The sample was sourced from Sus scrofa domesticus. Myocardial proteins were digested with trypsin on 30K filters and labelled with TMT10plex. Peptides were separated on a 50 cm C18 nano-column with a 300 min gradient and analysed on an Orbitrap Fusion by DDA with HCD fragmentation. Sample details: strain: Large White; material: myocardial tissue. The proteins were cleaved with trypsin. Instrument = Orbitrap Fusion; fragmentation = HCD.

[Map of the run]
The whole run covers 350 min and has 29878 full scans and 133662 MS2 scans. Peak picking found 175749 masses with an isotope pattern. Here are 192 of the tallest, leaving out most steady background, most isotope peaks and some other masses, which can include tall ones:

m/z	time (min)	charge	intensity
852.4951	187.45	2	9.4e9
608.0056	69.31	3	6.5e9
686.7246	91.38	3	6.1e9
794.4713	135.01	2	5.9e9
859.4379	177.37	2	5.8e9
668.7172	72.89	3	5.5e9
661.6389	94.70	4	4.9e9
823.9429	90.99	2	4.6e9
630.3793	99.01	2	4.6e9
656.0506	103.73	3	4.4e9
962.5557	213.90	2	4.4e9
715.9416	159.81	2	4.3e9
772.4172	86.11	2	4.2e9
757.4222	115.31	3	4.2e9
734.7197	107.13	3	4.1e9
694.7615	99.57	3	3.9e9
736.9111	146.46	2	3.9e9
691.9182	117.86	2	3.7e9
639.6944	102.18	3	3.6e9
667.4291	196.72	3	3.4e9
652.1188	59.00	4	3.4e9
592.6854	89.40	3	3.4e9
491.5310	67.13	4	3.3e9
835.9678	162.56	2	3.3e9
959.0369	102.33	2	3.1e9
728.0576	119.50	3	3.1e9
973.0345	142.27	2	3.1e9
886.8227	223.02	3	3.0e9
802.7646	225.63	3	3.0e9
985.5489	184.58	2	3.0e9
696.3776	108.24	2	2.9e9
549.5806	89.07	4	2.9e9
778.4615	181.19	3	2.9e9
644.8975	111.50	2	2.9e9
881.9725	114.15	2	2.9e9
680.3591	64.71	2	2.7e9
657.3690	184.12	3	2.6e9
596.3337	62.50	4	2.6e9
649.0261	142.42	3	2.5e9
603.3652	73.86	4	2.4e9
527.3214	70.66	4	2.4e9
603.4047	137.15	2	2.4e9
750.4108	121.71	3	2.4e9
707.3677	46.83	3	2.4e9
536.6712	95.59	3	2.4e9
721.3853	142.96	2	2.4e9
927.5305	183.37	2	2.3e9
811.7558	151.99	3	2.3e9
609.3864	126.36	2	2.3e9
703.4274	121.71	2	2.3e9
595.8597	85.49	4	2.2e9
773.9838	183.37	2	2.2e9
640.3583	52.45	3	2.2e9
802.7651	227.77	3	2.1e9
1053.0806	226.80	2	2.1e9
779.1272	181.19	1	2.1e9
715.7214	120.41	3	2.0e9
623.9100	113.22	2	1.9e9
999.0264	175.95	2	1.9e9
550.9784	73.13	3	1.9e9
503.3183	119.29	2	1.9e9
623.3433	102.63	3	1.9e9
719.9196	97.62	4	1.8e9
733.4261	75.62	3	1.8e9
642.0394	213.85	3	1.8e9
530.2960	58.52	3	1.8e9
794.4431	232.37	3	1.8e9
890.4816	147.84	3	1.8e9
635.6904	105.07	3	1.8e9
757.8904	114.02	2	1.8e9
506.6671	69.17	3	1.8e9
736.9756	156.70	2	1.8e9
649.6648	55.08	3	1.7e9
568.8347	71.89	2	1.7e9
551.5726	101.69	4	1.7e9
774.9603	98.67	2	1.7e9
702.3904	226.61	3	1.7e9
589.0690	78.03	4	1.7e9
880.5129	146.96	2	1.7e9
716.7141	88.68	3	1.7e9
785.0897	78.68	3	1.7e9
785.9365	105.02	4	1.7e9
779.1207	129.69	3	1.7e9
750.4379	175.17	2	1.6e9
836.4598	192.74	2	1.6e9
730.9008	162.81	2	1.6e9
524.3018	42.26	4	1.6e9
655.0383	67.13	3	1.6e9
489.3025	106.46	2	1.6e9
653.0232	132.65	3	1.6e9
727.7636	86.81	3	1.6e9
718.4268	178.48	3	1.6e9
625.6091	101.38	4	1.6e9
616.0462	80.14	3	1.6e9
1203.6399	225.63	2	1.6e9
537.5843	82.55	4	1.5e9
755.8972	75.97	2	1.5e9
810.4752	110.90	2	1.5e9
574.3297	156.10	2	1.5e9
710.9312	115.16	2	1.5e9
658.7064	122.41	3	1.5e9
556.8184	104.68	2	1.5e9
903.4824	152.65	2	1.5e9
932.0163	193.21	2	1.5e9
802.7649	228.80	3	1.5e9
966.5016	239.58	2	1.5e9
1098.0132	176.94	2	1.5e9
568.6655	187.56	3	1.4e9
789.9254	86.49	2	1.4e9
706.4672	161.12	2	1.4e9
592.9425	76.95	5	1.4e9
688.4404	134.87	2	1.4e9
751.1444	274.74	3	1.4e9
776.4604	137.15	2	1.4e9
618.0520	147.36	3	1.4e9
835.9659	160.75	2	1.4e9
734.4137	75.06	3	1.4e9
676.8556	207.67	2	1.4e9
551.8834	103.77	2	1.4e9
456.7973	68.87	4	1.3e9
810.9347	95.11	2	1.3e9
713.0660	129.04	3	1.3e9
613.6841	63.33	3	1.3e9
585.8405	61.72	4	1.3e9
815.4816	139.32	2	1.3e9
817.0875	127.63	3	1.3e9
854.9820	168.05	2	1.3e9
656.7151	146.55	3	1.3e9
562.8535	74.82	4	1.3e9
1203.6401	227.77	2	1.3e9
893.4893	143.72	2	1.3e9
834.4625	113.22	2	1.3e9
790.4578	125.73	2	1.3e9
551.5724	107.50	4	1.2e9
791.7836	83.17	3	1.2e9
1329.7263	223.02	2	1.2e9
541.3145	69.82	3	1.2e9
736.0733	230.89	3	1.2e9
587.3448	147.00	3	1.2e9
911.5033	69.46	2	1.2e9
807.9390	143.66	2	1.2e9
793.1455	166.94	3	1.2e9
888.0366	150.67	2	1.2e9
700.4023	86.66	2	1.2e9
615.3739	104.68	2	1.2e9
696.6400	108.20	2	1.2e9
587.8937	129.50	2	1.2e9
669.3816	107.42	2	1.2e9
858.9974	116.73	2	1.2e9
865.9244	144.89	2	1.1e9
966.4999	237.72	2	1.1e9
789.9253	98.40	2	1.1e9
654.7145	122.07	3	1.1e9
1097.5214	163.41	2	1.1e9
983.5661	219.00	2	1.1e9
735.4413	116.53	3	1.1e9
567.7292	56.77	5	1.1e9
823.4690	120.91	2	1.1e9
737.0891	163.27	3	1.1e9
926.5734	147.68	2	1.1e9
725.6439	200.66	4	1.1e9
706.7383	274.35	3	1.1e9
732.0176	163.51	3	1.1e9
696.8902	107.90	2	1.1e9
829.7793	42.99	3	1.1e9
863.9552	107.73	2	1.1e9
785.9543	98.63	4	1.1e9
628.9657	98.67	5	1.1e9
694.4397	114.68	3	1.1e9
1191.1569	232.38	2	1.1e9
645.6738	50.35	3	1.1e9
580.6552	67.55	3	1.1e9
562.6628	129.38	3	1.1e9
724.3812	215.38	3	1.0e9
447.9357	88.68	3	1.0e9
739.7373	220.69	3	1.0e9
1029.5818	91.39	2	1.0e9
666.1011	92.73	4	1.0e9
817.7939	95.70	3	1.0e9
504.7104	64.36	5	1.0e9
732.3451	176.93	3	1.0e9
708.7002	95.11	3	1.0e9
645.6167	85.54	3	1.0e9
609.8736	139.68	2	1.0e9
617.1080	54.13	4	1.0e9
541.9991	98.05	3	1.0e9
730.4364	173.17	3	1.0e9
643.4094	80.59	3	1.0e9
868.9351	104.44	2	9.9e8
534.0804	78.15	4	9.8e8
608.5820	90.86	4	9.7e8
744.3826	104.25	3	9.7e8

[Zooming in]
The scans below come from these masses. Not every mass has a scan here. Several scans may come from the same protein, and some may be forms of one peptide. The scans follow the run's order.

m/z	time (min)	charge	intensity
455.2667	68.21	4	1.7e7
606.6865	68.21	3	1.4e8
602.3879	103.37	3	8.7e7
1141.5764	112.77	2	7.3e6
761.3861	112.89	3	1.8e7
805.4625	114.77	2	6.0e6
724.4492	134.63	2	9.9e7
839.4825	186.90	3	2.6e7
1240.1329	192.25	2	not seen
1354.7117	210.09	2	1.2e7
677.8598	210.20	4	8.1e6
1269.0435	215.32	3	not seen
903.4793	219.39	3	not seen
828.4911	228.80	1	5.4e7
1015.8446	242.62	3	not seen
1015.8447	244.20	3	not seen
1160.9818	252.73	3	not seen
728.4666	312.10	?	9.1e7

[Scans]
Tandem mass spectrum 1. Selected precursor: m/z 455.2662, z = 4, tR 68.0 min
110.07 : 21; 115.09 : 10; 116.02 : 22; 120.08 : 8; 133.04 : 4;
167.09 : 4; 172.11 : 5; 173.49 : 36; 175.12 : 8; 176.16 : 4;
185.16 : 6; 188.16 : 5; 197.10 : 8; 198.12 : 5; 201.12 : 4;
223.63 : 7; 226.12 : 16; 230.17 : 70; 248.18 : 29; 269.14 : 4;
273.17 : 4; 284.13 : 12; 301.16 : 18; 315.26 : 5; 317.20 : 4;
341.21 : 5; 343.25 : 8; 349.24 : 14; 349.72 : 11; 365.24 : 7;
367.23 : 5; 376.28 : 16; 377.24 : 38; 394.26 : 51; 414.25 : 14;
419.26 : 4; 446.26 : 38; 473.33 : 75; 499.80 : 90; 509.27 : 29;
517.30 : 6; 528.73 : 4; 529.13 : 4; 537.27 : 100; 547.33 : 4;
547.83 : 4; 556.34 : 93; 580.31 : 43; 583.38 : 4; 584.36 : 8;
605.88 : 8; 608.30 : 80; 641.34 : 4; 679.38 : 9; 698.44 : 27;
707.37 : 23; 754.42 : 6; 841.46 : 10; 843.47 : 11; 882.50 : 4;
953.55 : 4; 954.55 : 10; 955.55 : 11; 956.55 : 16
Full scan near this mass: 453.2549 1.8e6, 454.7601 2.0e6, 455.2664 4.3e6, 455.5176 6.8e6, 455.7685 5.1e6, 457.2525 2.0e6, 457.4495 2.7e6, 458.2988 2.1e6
Peak annotations: 376.28 y1+ +K(+229.16) | 473.33 y2+ +P | 698.44 y4+ +PQ | 349.72 y4++ | 499.80 y7++ +SGR | 556.34 y8++ +I | 605.88 y9++ +V | 377.24 b1+ +(+229.16)-F | 537.27 b2+ +C(+57.02) | 608.30 b3+ +A | 707.37 b4+ +V | 583.38 y3-H2O+ | 584.36 y3-NH3+ | 341.21 y4-NH3++ | 419.26 y5-NH3++ | 547.33 y8-H2O++ | 547.83 y8-NH3++ | 349.24 a1+ | 509.27 a2+ | 580.31 a3+ | 679.38 a4+ | 198.12 int PQ-CO | 201.12 int IS | 226.12 int PQ | 301.16 int SGR | 414.25 int ISGR | 120.08 immonium F | 133.04 immonium C(cam) | 230.17 whole tag
Assignment: (+229.16)-FC(+57.02)AVISGRPQPK(+229.16)
ID confidence: 99%
Close rivals: none
From: Titin (A0A8D1CN76)

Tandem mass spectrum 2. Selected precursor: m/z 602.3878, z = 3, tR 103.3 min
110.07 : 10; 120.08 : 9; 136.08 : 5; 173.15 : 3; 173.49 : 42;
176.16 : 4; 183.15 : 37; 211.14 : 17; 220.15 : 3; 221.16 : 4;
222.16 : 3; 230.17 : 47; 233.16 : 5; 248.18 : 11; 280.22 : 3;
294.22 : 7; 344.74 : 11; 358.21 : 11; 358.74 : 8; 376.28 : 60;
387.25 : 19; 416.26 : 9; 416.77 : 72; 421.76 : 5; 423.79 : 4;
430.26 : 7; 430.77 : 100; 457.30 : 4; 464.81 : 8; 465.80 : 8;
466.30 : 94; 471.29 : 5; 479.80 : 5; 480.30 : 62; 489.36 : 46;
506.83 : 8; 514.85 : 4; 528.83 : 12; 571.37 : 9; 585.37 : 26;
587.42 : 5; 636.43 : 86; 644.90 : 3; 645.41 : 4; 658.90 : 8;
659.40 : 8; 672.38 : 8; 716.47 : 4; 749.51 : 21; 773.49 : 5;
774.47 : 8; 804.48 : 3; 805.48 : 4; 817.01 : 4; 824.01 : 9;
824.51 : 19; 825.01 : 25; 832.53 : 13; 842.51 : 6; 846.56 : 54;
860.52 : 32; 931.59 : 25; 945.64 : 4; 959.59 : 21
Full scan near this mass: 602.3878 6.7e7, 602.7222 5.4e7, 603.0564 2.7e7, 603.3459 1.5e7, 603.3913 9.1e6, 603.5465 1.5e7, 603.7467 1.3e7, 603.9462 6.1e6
Peak annotations: 376.28 y1+ +K(+229.16) | 489.36 y2+ +I | 636.43 y3+ +F | 749.51 y4+ +I | 846.56 y5+ +P | 423.79 y5++ | 945.64 y6+ +V | 587.42 b1+ +(+229.16)-K(+229.16) | 294.22 b1++ | 716.47 b2+ +E | 358.74 b2++ | 773.49 b3+ +G | 387.25 b3++ | 860.52 b4+ +S | 430.77 b4++ | 959.59 b5+ +V | 480.30 b5++ | 528.83 b6++ +P | 585.37 b7++ +I | 658.90 b8++ +F | 842.51 b4-H2O+ | 421.76 b4-H2O++ | 471.29 b5-H2O++ | 832.53 a4+ | 931.59 a5+ | 183.15 int PI-CO | 211.14 int PI | 358.21 int PIF | 120.08 immonium F | 230.17 whole tag | 659.40 b8++ M+1
Assignment: (+229.16)-K(+229.16)EGSVPIFIK(+229.16)
ID confidence: 99%
Close rivals: none
From: Titin (A0A8D1CN76)

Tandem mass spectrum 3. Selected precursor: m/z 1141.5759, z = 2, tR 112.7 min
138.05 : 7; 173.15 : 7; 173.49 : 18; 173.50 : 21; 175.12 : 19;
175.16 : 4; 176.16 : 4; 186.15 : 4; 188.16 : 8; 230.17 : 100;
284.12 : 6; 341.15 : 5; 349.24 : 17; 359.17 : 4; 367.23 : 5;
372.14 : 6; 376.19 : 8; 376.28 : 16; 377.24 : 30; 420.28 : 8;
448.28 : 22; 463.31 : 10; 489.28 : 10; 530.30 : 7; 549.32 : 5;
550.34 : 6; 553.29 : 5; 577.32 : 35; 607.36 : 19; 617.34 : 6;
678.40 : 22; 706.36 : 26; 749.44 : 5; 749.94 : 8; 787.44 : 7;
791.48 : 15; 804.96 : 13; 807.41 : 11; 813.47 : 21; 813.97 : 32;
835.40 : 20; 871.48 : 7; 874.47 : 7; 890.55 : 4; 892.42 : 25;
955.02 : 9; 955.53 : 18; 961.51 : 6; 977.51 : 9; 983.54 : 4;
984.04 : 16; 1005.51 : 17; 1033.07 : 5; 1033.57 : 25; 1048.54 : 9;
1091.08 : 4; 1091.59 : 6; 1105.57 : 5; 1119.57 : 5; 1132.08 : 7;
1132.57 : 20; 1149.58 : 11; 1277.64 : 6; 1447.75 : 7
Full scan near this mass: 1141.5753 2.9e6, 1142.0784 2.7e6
Peak annotations: 175.12 y1+ +R | 376.19 y3+ +SN | 489.28 y4+ +L | 617.34 y5+ +Q | 787.44 y7+ +GL | 874.47 y8+ +S | 961.51 y9+ +S | 1048.54 y10+ +S | 1149.58 y11+ +T | 1277.64 y12+ +Q | 1447.75 y14+ +GL | 377.24 b1+ +(+229.16)-F | 448.28 b2+ +A | 577.32 b3+ +E | 706.36 b4+ +E | 835.40 b5+ +E | 892.42 b6+ +G | 1005.51 b7+ +L | 359.17 y3-NH3+ | 349.24 a1+ | 420.28 a2+ | 549.32 a3+ | 807.41 a5+ | 977.51 a7+ | 1132.57 prec-H2O++ | 230.17 whole tag
Assignment: (+229.16)-FAEEEGLQTSSSGLQLSNR
ID confidence: 99%
Close rivals: none
From: Titin (A0A8D1CN76)

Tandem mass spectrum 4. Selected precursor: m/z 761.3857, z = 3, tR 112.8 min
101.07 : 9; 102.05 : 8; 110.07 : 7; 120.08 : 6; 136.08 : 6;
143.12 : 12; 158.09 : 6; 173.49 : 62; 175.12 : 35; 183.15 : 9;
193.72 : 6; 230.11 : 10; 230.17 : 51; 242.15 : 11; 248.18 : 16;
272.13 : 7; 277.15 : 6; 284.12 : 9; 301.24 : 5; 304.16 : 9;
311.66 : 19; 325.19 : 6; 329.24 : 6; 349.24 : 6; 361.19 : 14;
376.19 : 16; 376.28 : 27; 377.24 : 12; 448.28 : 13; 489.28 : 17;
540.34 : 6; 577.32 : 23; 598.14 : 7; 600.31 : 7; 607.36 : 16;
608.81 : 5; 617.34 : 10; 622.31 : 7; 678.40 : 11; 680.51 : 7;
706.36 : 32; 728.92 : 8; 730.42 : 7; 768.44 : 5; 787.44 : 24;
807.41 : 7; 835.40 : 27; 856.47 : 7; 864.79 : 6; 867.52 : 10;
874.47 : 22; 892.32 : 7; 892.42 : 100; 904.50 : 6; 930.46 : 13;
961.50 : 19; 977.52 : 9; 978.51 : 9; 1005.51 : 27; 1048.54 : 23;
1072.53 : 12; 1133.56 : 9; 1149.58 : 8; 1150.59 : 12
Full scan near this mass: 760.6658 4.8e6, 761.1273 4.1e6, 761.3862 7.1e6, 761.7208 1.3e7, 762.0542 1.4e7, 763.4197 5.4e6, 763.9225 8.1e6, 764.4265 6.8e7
The same neutral mass as scan 3, in a different charge state and at about the same time. Shared peaks include that scan's y3+, y4+, y5+, y7+, y8+, y9+, y10+ and y11+.
Peak annotations: 175.12 y1+ +R | 376.19 y3+ +SN | 489.28 y4+ +L | 617.34 y5+ +Q | 730.42 y6+ +L | 787.44 y7+ +G | 874.47 y8+ +S | 961.50 y9+ +S | 1048.54 y10+ +S | 1149.58 y11+ +T | 377.24 b1+ +(+229.16)-F | 448.28 b2+ +A | 577.32 b3+ +E | 706.36 b4+ +E | 835.40 b5+ +E | 892.42 b6+ +G | 1005.51 b7+ +L | 1133.56 b8+ +Q | 158.09 y1-NH3+ | 272.13 y2-NH3+ | 600.31 y5-NH3+ | 349.24 a1+ | 807.41 a5+ | 977.52 a7+ | 230.11 int QT | 242.15 int LQ | 101.07 immonium Q | 102.05 immonium E | 120.08 immonium F | 230.17 whole tag
Assignment: (+229.16)-FAEEEGLQTSSSGLQLSNR
ID confidence: 99%
Close rivals: none
From: Titin (A0A8D1CN76)

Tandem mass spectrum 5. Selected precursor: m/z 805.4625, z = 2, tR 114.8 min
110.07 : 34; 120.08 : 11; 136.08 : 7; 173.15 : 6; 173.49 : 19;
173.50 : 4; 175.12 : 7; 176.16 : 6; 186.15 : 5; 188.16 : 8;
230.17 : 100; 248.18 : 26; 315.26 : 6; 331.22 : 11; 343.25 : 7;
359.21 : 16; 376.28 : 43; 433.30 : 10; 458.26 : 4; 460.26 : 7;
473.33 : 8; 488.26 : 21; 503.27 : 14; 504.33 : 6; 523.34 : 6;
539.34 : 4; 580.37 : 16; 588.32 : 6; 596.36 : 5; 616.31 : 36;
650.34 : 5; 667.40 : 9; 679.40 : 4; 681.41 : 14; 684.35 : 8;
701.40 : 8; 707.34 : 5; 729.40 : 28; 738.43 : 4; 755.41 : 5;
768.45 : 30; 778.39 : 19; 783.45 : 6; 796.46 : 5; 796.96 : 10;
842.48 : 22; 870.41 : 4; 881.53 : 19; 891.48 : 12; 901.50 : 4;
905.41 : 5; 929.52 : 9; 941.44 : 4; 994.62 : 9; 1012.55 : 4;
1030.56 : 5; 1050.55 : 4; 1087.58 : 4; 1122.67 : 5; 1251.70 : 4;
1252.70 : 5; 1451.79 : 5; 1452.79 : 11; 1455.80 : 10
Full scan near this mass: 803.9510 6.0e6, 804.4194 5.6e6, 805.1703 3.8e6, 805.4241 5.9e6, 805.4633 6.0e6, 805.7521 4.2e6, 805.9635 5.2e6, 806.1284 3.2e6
Peak annotations: 376.28 y1+ +K(+229.16) | 523.34 y2+ +F | 580.37 y3+ +G | 681.41 y4+ +T | 768.45 y5+ +S | 881.53 y6+ +L | 994.62 y7+ +L | 1122.67 y8+ +Q | 1251.70 y9+ +E | 359.21 b1+ +(+229.16)-E | 488.26 b2+ +E | 616.31 b3+ +Q | 729.40 b4+ +L | 842.48 b5+ +L | 929.52 b6+ +S | 1030.56 b7+ +T | 1087.58 b8+ +G | 1012.55 b7-H2O+ | 331.22 a1+ | 460.26 a2+ | 588.32 a3+ | 701.40 a4+ | 796.46 prec-H2O++ | 796.96 prec-NH3++ | 120.08 immonium F | 230.17 whole tag | 1252.70 y9+ M+1
Assignment: (+229.16)-EEQLLSTGFK(+229.16)
ID confidence: 99%
Close rivals: none
From: Titin (A0A8D1CN76)

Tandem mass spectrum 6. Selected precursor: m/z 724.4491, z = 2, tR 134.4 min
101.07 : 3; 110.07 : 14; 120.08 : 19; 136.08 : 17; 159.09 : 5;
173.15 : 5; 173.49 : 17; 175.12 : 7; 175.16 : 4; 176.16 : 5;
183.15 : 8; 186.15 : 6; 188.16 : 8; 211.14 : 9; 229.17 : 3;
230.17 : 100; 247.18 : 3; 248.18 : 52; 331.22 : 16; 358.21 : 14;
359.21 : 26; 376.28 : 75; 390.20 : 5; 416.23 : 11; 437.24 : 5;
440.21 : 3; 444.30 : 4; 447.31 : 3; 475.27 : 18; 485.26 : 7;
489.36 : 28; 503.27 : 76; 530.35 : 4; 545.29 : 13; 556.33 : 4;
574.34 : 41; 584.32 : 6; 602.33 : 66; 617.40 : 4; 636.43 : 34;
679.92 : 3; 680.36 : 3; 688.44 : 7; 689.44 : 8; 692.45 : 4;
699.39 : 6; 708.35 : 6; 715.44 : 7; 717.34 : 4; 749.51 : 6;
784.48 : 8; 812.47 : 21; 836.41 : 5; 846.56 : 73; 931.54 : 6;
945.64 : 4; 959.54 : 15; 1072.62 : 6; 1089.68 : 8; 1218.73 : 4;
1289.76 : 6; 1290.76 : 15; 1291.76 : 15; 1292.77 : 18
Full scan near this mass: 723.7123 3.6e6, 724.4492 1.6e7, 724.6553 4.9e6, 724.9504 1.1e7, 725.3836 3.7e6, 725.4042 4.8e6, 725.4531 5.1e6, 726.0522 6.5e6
Relative to scan 2, the neutral mass is about 357.26 Da lighter. Recurring here: scan 2's y1+, y2+, y3+, y4+, y5+ and y6+. Moved by the same mass: that scan's b2+ to 359.21 (b1+ here), b3+ to 416.23 (b2+ here), b4+ to 503.27 (b3+ here), b5+ to 602.33 (b4+ here).
Peak annotations: 376.28 y1+ +K(+229.16) | 489.36 y2+ +I | 636.43 y3+ +F | 749.51 y4+ +I | 846.56 y5+ +P | 945.64 y6+ +V | 1089.68 y8+ +GS | 359.21 b1+ +(+229.16)-E | 416.23 b2+ +G | 503.27 b3+ +S | 602.33 b4+ +V | 699.39 b5+ +P | 812.47 b6+ +I | 959.54 b7+ +F | 1072.62 b8+ +I | 485.26 b3-H2O+ | 584.32 b4-H2O+ | 331.22 a1+ | 475.27 a3+ | 574.34 a4+ | 784.48 a6+ | 931.54 a7+ | 715.44 prec-H2O++ | 183.15 int PI-CO | 211.14 int PI | 358.21 int PIF | 120.08 immonium F | 230.17 whole tag
Assignment: (+229.16)-EGSVPIFIK(+229.16)
ID confidence: 99%
Close rivals: none
From: Titin (A0A8D1CN76)

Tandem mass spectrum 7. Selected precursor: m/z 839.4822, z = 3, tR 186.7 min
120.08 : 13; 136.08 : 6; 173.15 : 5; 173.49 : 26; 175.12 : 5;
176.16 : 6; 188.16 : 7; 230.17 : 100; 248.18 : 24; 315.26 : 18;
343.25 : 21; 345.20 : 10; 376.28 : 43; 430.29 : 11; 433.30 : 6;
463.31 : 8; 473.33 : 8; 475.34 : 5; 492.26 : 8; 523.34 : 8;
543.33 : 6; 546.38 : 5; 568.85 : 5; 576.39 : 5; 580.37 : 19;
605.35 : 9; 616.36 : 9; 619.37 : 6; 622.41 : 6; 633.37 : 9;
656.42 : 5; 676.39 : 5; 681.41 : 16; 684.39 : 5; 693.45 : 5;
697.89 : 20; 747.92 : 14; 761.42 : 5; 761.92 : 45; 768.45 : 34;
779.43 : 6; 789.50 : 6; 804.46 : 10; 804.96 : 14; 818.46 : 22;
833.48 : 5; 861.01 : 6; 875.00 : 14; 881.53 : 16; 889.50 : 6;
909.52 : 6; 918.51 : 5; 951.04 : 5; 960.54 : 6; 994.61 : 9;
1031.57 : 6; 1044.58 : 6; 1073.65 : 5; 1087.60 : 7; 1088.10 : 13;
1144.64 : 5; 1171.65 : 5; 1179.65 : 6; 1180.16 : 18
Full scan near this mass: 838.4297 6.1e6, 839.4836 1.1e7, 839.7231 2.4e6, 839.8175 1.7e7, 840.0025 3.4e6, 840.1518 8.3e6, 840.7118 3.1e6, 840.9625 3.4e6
Relative to scan 5, this peptide measures about 906.51 Da heavier. Recurring here: that scan's y1+, y2+, y3+, y4+, y5+, y6+ and y7+.
Peak annotations: 376.28 y1+ +K(+229.16) | 523.34 y2+ +F | 580.37 y3+ +G | 681.41 y4+ +T | 768.45 y5+ +S | 881.53 y6+ +L | 994.61 y7+ +L | 951.04 y12++ | 1087.60 y14++ +SW | 343.25 b1+ +(+229.16)-I | 430.29 b2+ +S | 616.36 b3+ +W | 779.43 b4+ +Y | 568.85 b5++ +K(+229.16) | 633.37 b6++ +E | 697.89 b7++ +E | 761.92 b8++ +Q | 818.46 b9++ +L | 875.00 b10++ +L | 918.51 b11++ +S | 761.42 b4-H2O+ | 909.52 b11-H2O++ | 960.54 b12-NH3++ | 315.26 a1+ | 833.48 prec-H2O+++ | 120.08 immonium F | 136.08 immonium Y | 230.17 whole tag | 1088.10 y14++ M+1
Assignment: (+229.16)-ISWYK(+229.16)EEQLLSTGFK(+229.16)
ID confidence: 99%
Close rivals: none
From: Titin (A0A8D1CN76)

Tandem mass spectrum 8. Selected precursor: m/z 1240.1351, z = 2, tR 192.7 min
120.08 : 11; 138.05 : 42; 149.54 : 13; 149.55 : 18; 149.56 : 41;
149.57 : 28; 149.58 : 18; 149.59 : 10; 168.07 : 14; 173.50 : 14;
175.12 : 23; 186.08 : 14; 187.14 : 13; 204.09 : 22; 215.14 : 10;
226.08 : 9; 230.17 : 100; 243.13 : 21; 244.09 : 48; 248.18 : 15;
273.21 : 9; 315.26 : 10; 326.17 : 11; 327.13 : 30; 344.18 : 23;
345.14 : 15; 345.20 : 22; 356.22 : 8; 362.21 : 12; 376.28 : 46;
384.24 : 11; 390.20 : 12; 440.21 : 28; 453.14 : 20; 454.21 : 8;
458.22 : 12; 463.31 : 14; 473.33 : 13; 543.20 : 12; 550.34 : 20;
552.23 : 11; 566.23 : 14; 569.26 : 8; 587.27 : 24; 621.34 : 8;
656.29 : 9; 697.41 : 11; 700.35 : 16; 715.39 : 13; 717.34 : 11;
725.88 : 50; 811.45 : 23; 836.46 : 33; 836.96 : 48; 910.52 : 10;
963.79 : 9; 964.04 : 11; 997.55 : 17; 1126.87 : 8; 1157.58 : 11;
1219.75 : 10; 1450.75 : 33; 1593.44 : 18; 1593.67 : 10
Peak annotations: 376.28 y1+ +K(+229.16) | 463.31 y2+ +S | 550.34 y3+ +S | 697.41 y4+ +F | 811.45 y5+ +N | 910.52 y6+ +V | 997.55 y7+ +S | 1157.58 y8+ +C(+57.02) | 1450.75 y11+ +PPV | 725.88 y11++ | 244.09 b2+ +NE | 345.14 b3+ +T | 458.22 b4+ +L | 587.27 b5+ +E | 700.35 b6+ +L | 226.08 b2-H2O+ | 327.13 b3-H2O+ | 440.21 b4-H2O+ | 569.26 b5-H2O+ | 326.17 int ETL-H2O | 344.18 int ETL | 356.22 int LEL | 454.21 int PPVC(+57.02) | 120.08 immonium F | 230.17 whole tag
Assignment: NETLELLSEPPVC(+57.02)SVNFSSK(+229.16)
ID confidence: 99%
Close rivals: none
From: Titin (A0A8D1CN76)

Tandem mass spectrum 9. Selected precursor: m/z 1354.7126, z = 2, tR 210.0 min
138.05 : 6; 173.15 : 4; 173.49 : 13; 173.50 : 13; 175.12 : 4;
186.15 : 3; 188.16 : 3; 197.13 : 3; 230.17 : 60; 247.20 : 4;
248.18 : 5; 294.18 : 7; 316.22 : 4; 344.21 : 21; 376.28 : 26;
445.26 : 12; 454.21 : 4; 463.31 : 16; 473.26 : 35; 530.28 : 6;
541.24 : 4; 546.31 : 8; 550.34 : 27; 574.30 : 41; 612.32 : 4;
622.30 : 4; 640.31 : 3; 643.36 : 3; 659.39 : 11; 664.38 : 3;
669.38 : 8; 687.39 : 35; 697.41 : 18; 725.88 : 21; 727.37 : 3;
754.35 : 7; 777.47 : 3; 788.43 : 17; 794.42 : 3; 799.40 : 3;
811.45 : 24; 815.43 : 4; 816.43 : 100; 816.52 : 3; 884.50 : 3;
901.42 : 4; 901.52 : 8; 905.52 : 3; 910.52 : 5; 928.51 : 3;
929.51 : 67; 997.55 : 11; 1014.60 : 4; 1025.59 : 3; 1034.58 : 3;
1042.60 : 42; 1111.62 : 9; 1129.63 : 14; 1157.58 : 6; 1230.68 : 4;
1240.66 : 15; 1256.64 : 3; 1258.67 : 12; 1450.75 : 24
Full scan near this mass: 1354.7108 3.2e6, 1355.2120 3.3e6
Relative to scan 8, the neutral mass is about 229.16 Da heavier. The peaks in common include scan 8's y3+, y4+, y5+, y6+, y7+, y8+, y11+ and y11++. Shifted by that mass: scan 8's b2+ to 473.26, b3+ to 574.30, b4+ to 687.39, b5+ to 816.43, b6+ to 929.51.
Peak annotations: 376.28 y1+ +K(+229.16) | 463.31 y2+ +S | 550.34 y3+ +S | 697.41 y4+ +F | 811.45 y5+ +N | 910.52 y6+ +V | 997.55 y7+ +S | 1157.58 y8+ +C(+57.02) | 1256.64 y9+ +V | 1450.75 y11+ +PP | 725.88 y11++ | 344.21 b1+ +(+229.16)-N | 473.26 b2+ +E | 574.30 b3+ +T | 687.39 b4+ +L | 816.43 b5+ +E | 929.51 b6+ +L | 1042.60 b7+ +L | 1129.63 b8+ +S | 1258.67 b9+ +E | 794.42 y5-NH3+ | 669.38 b4-H2O+ | 799.40 b5-NH3+ | 1111.62 b8-H2O+ | 1240.66 b9-H2O+ | 316.22 a1+ | 445.26 a2+ | 546.31 a3+ | 659.39 a4+ | 788.43 a5+ | 901.52 a6+ | 1014.60 a7+ | 1230.68 a9+ | 197.13 int PV | 294.18 int PPV | 454.21 int PPVC(+57.02) | 541.24 int PPVC(+57.02)S | 640.31 int PPVC(+57.02)SV | 230.17 whole tag
Assignment: (+229.16)-NETLELLSEPPVC(+57.02)SVNFSSK(+229.16)
ID confidence: 99%
Close rivals: none
From: Titin (A0A8D1CN76)

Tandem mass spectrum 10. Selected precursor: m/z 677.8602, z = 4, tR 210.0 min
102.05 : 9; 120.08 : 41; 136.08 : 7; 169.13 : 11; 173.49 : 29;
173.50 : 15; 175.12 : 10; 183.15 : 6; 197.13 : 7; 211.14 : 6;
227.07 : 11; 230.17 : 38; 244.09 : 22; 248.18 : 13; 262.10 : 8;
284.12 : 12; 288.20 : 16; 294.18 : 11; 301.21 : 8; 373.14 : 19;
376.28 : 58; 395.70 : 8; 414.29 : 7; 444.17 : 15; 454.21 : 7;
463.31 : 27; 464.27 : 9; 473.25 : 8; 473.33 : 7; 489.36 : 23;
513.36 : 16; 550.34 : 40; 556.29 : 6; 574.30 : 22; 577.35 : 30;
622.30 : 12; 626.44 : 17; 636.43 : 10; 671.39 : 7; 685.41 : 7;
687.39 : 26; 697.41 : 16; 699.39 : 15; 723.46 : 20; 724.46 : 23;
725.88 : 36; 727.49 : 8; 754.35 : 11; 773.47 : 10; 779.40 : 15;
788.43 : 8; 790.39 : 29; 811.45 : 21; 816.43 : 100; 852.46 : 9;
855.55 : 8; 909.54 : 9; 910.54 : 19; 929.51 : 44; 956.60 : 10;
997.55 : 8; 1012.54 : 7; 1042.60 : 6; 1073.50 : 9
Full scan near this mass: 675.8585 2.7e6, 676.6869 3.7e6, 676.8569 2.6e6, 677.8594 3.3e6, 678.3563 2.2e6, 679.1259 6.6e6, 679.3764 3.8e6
The same neutral mass as scan 9, in a different charge state and at about the same time. The peaks in common include that scan's b7+, y1+, y2+, y3+, y4+, y5+, y7+ and y11++.
Peak annotations: 376.28 y1+ +K(+229.16) | 463.31 y2+ +S | 550.34 y3+ +S | 697.41 y4+ +F | 811.45 y5+ +N | 997.55 y7+ +SV | 725.88 y11++ | 473.25 b2+ +(+229.16)-NE | 574.30 b3+ +T | 687.39 b4+ +L | 816.43 b5+ +E | 929.51 b6+ +L | 1042.60 b7+ +L | 556.29 b3-H2O+ | 788.43 a5+ | 169.13 int PV-CO | 197.13 int PV | 294.18 int PPV | 454.21 int PPVC(+57.02) | 102.05 immonium E | 120.08 immonium F | 230.17 whole tag
Assignment: (+229.16)-NETLELLSEPPVC(+57.02)SVNFSSK(+229.16)
ID confidence: 99%
Close rivals: none
From: Titin (A0A8D1CN76)

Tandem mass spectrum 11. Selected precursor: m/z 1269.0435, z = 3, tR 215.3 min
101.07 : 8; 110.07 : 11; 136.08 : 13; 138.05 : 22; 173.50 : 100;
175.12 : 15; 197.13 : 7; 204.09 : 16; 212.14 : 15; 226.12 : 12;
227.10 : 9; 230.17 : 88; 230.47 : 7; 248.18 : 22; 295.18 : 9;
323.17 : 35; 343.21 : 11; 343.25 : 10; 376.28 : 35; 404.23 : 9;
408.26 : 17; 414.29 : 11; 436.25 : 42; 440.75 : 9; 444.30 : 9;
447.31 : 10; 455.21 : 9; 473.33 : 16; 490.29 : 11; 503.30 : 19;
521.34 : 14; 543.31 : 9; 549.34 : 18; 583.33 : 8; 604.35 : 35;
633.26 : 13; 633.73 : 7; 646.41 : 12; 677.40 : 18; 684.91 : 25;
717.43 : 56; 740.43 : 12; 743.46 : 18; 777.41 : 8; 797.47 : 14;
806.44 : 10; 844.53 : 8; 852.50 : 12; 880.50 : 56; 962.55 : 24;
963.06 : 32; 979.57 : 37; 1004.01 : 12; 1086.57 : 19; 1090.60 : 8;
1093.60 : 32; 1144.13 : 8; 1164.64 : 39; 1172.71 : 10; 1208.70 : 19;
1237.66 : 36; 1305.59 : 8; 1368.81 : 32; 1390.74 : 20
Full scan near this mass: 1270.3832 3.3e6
Peak annotations: 175.12 y1+ +R | 343.21 y3+ +PA | 844.53 y6+ +SGK(+229.16) | 1368.81 y11+ | 684.91 y11++ | 404.23 b2+ +(+229.16)-SS | 503.30 b3+ +V | 604.35 b4+ +T | 717.43 b5+ +L | 880.50 b6+ +Y | 979.57 b7+ +V | 1093.60 b8+ +N | 1164.64 b9+ +A | 1390.74 b11+ +PE | 852.50 a6+ | 323.17 int PPQ | 436.25 int PPQI | 549.34 int PPQIL | 677.40 int PPQILQ | 101.07 immonium Q | 136.08 immonium Y | 230.17 whole tag
Assignment: (+229.16)-SSVTLYVNAPEPPQILQELQPVTVQSGK(+229.16)PAR
ID confidence: 90%
Close rivals: none
From: Titin (A0A8D1CN76)

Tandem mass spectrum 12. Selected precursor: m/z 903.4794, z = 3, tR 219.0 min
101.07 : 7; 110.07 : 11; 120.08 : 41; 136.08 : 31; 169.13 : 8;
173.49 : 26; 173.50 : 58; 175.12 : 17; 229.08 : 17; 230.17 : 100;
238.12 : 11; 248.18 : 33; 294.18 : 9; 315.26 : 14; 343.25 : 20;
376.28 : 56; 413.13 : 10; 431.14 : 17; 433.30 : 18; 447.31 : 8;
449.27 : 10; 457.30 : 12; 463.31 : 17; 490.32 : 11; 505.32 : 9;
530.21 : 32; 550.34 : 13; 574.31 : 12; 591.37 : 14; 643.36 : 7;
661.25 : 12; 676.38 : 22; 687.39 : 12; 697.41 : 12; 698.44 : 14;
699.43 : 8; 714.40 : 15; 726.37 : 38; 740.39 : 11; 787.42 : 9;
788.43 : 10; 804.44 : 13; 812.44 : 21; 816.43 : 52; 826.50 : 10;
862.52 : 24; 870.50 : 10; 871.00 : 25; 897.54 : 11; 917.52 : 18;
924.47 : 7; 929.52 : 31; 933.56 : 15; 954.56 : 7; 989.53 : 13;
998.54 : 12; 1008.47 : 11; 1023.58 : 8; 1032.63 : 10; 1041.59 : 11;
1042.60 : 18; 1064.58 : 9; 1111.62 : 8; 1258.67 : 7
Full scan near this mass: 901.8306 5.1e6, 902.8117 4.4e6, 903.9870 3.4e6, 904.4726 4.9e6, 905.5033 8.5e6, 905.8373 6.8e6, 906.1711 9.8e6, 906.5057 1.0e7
Same neutral mass as scan 10, in a different charge state, but 9 min later. Recurring here: that scan's b4+, b5+, b6+, b7+, y1+, y2+, y3+ and y4+.
Peak annotations: 376.28 y1+ +K(+229.16) | 463.31 y2+ +S | 550.34 y3+ +S | 697.41 y4+ +F | 574.31 b3+ +(+229.16)-NET | 687.39 b4+ +L | 816.43 b5+ +E | 929.52 b6+ +L | 1042.60 b7+ +L | 1258.67 b9+ +SE | 1111.62 b8-H2O+ | 294.18 int PPV | 120.08 immonium F | 230.17 whole tag
Assignment: (+229.16)-NETLELLSEPPVC(+57.02)SVNFSSK(+229.16)
ID confidence: 99%
Close rivals: none
From: Titin (A0A8D1CN76)

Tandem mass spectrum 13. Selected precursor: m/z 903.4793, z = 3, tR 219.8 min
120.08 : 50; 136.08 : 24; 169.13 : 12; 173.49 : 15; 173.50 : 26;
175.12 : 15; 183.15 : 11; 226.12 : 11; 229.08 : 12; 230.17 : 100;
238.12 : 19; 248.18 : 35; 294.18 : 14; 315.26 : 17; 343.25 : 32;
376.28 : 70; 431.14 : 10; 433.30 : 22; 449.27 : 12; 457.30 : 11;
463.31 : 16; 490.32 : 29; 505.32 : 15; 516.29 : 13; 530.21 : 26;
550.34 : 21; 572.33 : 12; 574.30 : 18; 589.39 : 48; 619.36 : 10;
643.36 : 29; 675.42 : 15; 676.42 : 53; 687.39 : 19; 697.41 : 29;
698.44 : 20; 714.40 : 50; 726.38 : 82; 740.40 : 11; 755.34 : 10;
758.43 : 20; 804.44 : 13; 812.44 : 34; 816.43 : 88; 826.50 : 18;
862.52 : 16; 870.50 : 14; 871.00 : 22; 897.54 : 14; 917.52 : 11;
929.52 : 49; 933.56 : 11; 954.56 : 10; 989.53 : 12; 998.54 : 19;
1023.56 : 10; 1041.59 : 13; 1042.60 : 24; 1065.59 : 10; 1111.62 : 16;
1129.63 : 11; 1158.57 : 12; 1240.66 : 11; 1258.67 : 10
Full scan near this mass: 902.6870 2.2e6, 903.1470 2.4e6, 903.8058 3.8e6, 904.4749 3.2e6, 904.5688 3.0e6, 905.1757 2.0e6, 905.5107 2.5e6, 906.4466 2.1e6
Same precursor as scan 12. Shared peaks include that scan's b5+, b6+, b7+, b9+, y1+, y2+, y3+ and y4+.
Peak annotations: 376.28 y1+ +K(+229.16) | 463.31 y2+ +S | 550.34 y3+ +S | 697.41 y4+ +F | 574.30 b3+ +(+229.16)-NET | 687.39 b4+ +L | 816.43 b5+ +E | 929.52 b6+ +L | 1042.60 b7+ +L | 1129.63 b8+ +S | 1258.67 b9+ +E | 1111.62 b8-H2O+ | 1240.66 b9-H2O+ | 294.18 int PPV | 120.08 immonium F | 230.17 whole tag
Assignment: (+229.16)-NETLELLSEPPVC(+57.02)SVNFSSK(+229.16)
ID confidence: 99%
Close rivals: none
From: Titin (A0A8D1CN76)

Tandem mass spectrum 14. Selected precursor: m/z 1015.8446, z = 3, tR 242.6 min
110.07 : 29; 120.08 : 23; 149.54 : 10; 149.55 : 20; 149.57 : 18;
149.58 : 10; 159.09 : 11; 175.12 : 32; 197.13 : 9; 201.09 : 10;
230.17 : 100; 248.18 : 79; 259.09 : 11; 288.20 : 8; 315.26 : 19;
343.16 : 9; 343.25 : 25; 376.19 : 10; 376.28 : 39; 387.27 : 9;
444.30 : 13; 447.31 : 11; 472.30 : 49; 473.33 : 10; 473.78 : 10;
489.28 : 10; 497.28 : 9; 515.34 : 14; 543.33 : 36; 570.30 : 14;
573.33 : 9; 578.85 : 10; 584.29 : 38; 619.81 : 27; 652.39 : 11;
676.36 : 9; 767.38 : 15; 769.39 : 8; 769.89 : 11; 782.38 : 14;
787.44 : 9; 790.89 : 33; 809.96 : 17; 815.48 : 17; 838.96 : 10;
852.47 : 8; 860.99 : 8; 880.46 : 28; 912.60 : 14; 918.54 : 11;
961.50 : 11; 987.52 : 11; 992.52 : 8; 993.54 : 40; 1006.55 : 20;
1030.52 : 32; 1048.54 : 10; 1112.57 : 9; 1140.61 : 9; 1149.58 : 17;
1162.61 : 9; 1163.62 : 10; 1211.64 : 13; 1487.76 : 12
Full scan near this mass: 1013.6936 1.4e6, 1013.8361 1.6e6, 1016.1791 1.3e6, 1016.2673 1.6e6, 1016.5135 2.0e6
Relative to scan 3, this peptide measures about 763.37 Da heavier. The peaks in common include that scan's y1+, y3+, y4+, y7+, y9+, y10+ and y11+. Moved by the same mass: scan 3's b1+ to 1140.61 (b8+ here), b2+ to 1211.64 (b9+ here).
Peak annotations: 175.12 y1+ +R | 376.19 y3+ +SN | 489.28 y4+ +L | 787.44 y7+ +GLQ | 961.50 y9+ +SS | 1048.54 y10+ +S | 1149.58 y11+ +T | 767.38 b5+ | 880.46 b6+ +L | 993.54 b7+ +L | 1140.61 b8+ +F | 1211.64 b9+ +A | 1030.52 y10-H2O+ | 120.08 immonium F | 230.17 whole tag
Assignment: (+229.16)-EFSSSLLFAEEEGLQTSSSGLQLSNR
ID confidence: 90%
Close rivals: none
From: Titin (A0A8D1CN76)

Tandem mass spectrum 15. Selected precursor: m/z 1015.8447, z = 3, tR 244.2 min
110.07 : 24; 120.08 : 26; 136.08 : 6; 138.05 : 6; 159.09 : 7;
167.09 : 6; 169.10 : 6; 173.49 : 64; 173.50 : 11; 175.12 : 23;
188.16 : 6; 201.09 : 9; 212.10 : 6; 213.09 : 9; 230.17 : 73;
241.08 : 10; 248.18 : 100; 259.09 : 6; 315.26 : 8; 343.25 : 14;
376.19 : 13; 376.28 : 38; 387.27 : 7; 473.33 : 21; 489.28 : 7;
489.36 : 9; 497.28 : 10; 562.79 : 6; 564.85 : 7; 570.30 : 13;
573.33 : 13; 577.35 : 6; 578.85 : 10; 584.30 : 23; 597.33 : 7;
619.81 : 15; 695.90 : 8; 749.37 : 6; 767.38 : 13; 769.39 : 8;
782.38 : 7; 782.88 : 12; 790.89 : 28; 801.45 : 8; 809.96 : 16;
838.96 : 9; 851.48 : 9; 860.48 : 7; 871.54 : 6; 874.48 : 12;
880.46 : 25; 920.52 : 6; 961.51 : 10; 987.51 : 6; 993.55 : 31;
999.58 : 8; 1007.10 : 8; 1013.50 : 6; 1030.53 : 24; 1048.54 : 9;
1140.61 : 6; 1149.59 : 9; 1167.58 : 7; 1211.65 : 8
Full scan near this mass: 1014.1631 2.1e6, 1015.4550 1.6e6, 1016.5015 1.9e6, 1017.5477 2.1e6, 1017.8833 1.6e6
The same precursor as scan 14, but 2 min later. Recurring here: that scan's b8+, b9+, y1+, y3+, y4+, y9+, y10+ and y11+.
Peak annotations: 175.12 y1+ +R | 376.19 y3+ +SN | 489.28 y4+ +L | 874.48 y8+ | 961.51 y9+ +S | 1048.54 y10+ +S | 1149.59 y11+ +T | 767.38 b5+ | 880.46 b6+ +L | 993.55 b7+ +L | 1140.61 b8+ +F | 1211.65 b9+ +A | 1030.53 y10-H2O+ | 749.37 b5-H2O+ | 120.08 immonium F | 230.17 whole tag
Assignment: (+229.16)-EFSSSLLFAEEEGLQTSSSGLQLSNR
ID confidence: 90%
Close rivals: none
From: Titin (A0A8D1CN76)

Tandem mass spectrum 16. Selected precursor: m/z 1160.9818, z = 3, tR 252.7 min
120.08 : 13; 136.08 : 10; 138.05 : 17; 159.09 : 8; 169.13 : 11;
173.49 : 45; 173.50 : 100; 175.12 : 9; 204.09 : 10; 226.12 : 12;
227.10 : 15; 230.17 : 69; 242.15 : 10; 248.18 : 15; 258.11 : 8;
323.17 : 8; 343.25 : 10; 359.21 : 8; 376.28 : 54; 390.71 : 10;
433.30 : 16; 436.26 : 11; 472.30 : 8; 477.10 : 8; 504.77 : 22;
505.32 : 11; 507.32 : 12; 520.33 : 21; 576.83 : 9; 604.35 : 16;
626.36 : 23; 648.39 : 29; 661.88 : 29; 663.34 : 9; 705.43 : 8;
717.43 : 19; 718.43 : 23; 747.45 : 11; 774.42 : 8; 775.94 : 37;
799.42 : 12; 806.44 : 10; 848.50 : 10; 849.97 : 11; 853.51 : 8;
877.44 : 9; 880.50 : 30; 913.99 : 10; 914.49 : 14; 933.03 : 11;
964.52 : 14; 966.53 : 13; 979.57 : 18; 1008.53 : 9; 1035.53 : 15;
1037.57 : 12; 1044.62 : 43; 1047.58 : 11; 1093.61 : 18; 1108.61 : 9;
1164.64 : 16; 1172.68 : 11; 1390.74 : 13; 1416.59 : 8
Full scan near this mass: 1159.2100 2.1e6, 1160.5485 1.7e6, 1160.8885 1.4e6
Against scan 11, the neutral mass is about 324.19 Da lighter. The peaks in common include that scan's b4+, b5+, b6+, b7+, b8+, b9+ and b11+. Moved by the same mass: that scan's y6+ to 520.33 (y3+ here), y11+ to 1044.62 (y8+ here).
Peak annotations: 376.28 y1+ +K(+229.16) | 433.30 y2+ +G | 520.33 y3+ +S | 648.39 y4+ +Q | 747.45 y5+ +V | 848.50 y6+ +T | 1044.62 y8+ +PV | 1172.68 y9+ +Q | 604.35 b4+ | 717.43 b5+ +L | 880.50 b6+ +Y | 979.57 b7+ +V | 1093.61 b8+ +N | 1164.64 b9+ +A | 1390.74 b11+ +PE | 323.17 int PPQ | 436.26 int PPQI | 136.08 immonium Y | 230.17 whole tag
Assignment: (+229.16)-SSVTLYVNAPEPPQILQELQPVTVQSGK(+229.16)
ID confidence: 99%
Close rivals: none
From: Titin (A0A8D1CN76)

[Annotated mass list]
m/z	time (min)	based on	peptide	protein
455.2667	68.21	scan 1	(+229.16)-FC(+57.02)AVISGRPQPK(+229.16)	Titin (A0A8D1CN76)
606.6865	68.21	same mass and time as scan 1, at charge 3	(+229.16)-FC(+57.02)AVISGRPQPK(+229.16)	Titin (A0A8D1CN76)
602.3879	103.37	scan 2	(+229.16)-K(+229.16)EGSVPIFIK(+229.16)	Titin (A0A8D1CN76)
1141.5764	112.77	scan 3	(+229.16)-FAEEEGLQTSSSGLQLSNR	Titin (A0A8D1CN76)
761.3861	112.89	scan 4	(+229.16)-FAEEEGLQTSSSGLQLSNR	Titin (A0A8D1CN76)
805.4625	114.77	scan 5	(+229.16)-EEQLLSTGFK(+229.16)	Titin (A0A8D1CN76)
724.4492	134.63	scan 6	(+229.16)-EGSVPIFIK(+229.16)	Titin (A0A8D1CN76)
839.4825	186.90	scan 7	(+229.16)-ISWYK(+229.16)EEQLLSTGFK(+229.16)	Titin (A0A8D1CN76)
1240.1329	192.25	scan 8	NETLELLSEPPVC(+57.02)SVNFSSK(+229.16)	Titin (A0A8D1CN76)
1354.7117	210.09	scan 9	(+229.16)-NETLELLSEPPVC(+57.02)SVNFSSK(+229.16)	Titin (A0A8D1CN76)
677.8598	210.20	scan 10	(+229.16)-NETLELLSEPPVC(+57.02)SVNFSSK(+229.16)	Titin (A0A8D1CN76)
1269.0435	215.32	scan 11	(+229.16)-SSVTLYVNAPEPPQILQELQPVTVQSGK(+229.16)PAR	Titin (A0A8D1CN76)
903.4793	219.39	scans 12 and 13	(+229.16)-NETLELLSEPPVC(+57.02)SVNFSSK(+229.16)	Titin (A0A8D1CN76)
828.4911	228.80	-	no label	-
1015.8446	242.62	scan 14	(+229.16)-EFSSSLLFAEEEGLQTSSSGLQLSNR	Titin (A0A8D1CN76)
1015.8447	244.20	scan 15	(+229.16)-EFSSSLLFAEEEGLQTSSSGLQLSNR	Titin (A0A8D1CN76)
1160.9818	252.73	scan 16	(+229.16)-SSVTLYVNAPEPPQILQELQPVTVQSGK(+229.16)	Titin (A0A8D1CN76)
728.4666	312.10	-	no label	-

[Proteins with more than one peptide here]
- Scans 1, 2, 3, 4, 5, 6, 7, 8, 9, 10, 11, 12, 13, 14, 15 and 16: 10 peptides of Titin (A0A8D1CN76). These scans cover residues 3166-3223 and 3514-3569 of its 27023 residues.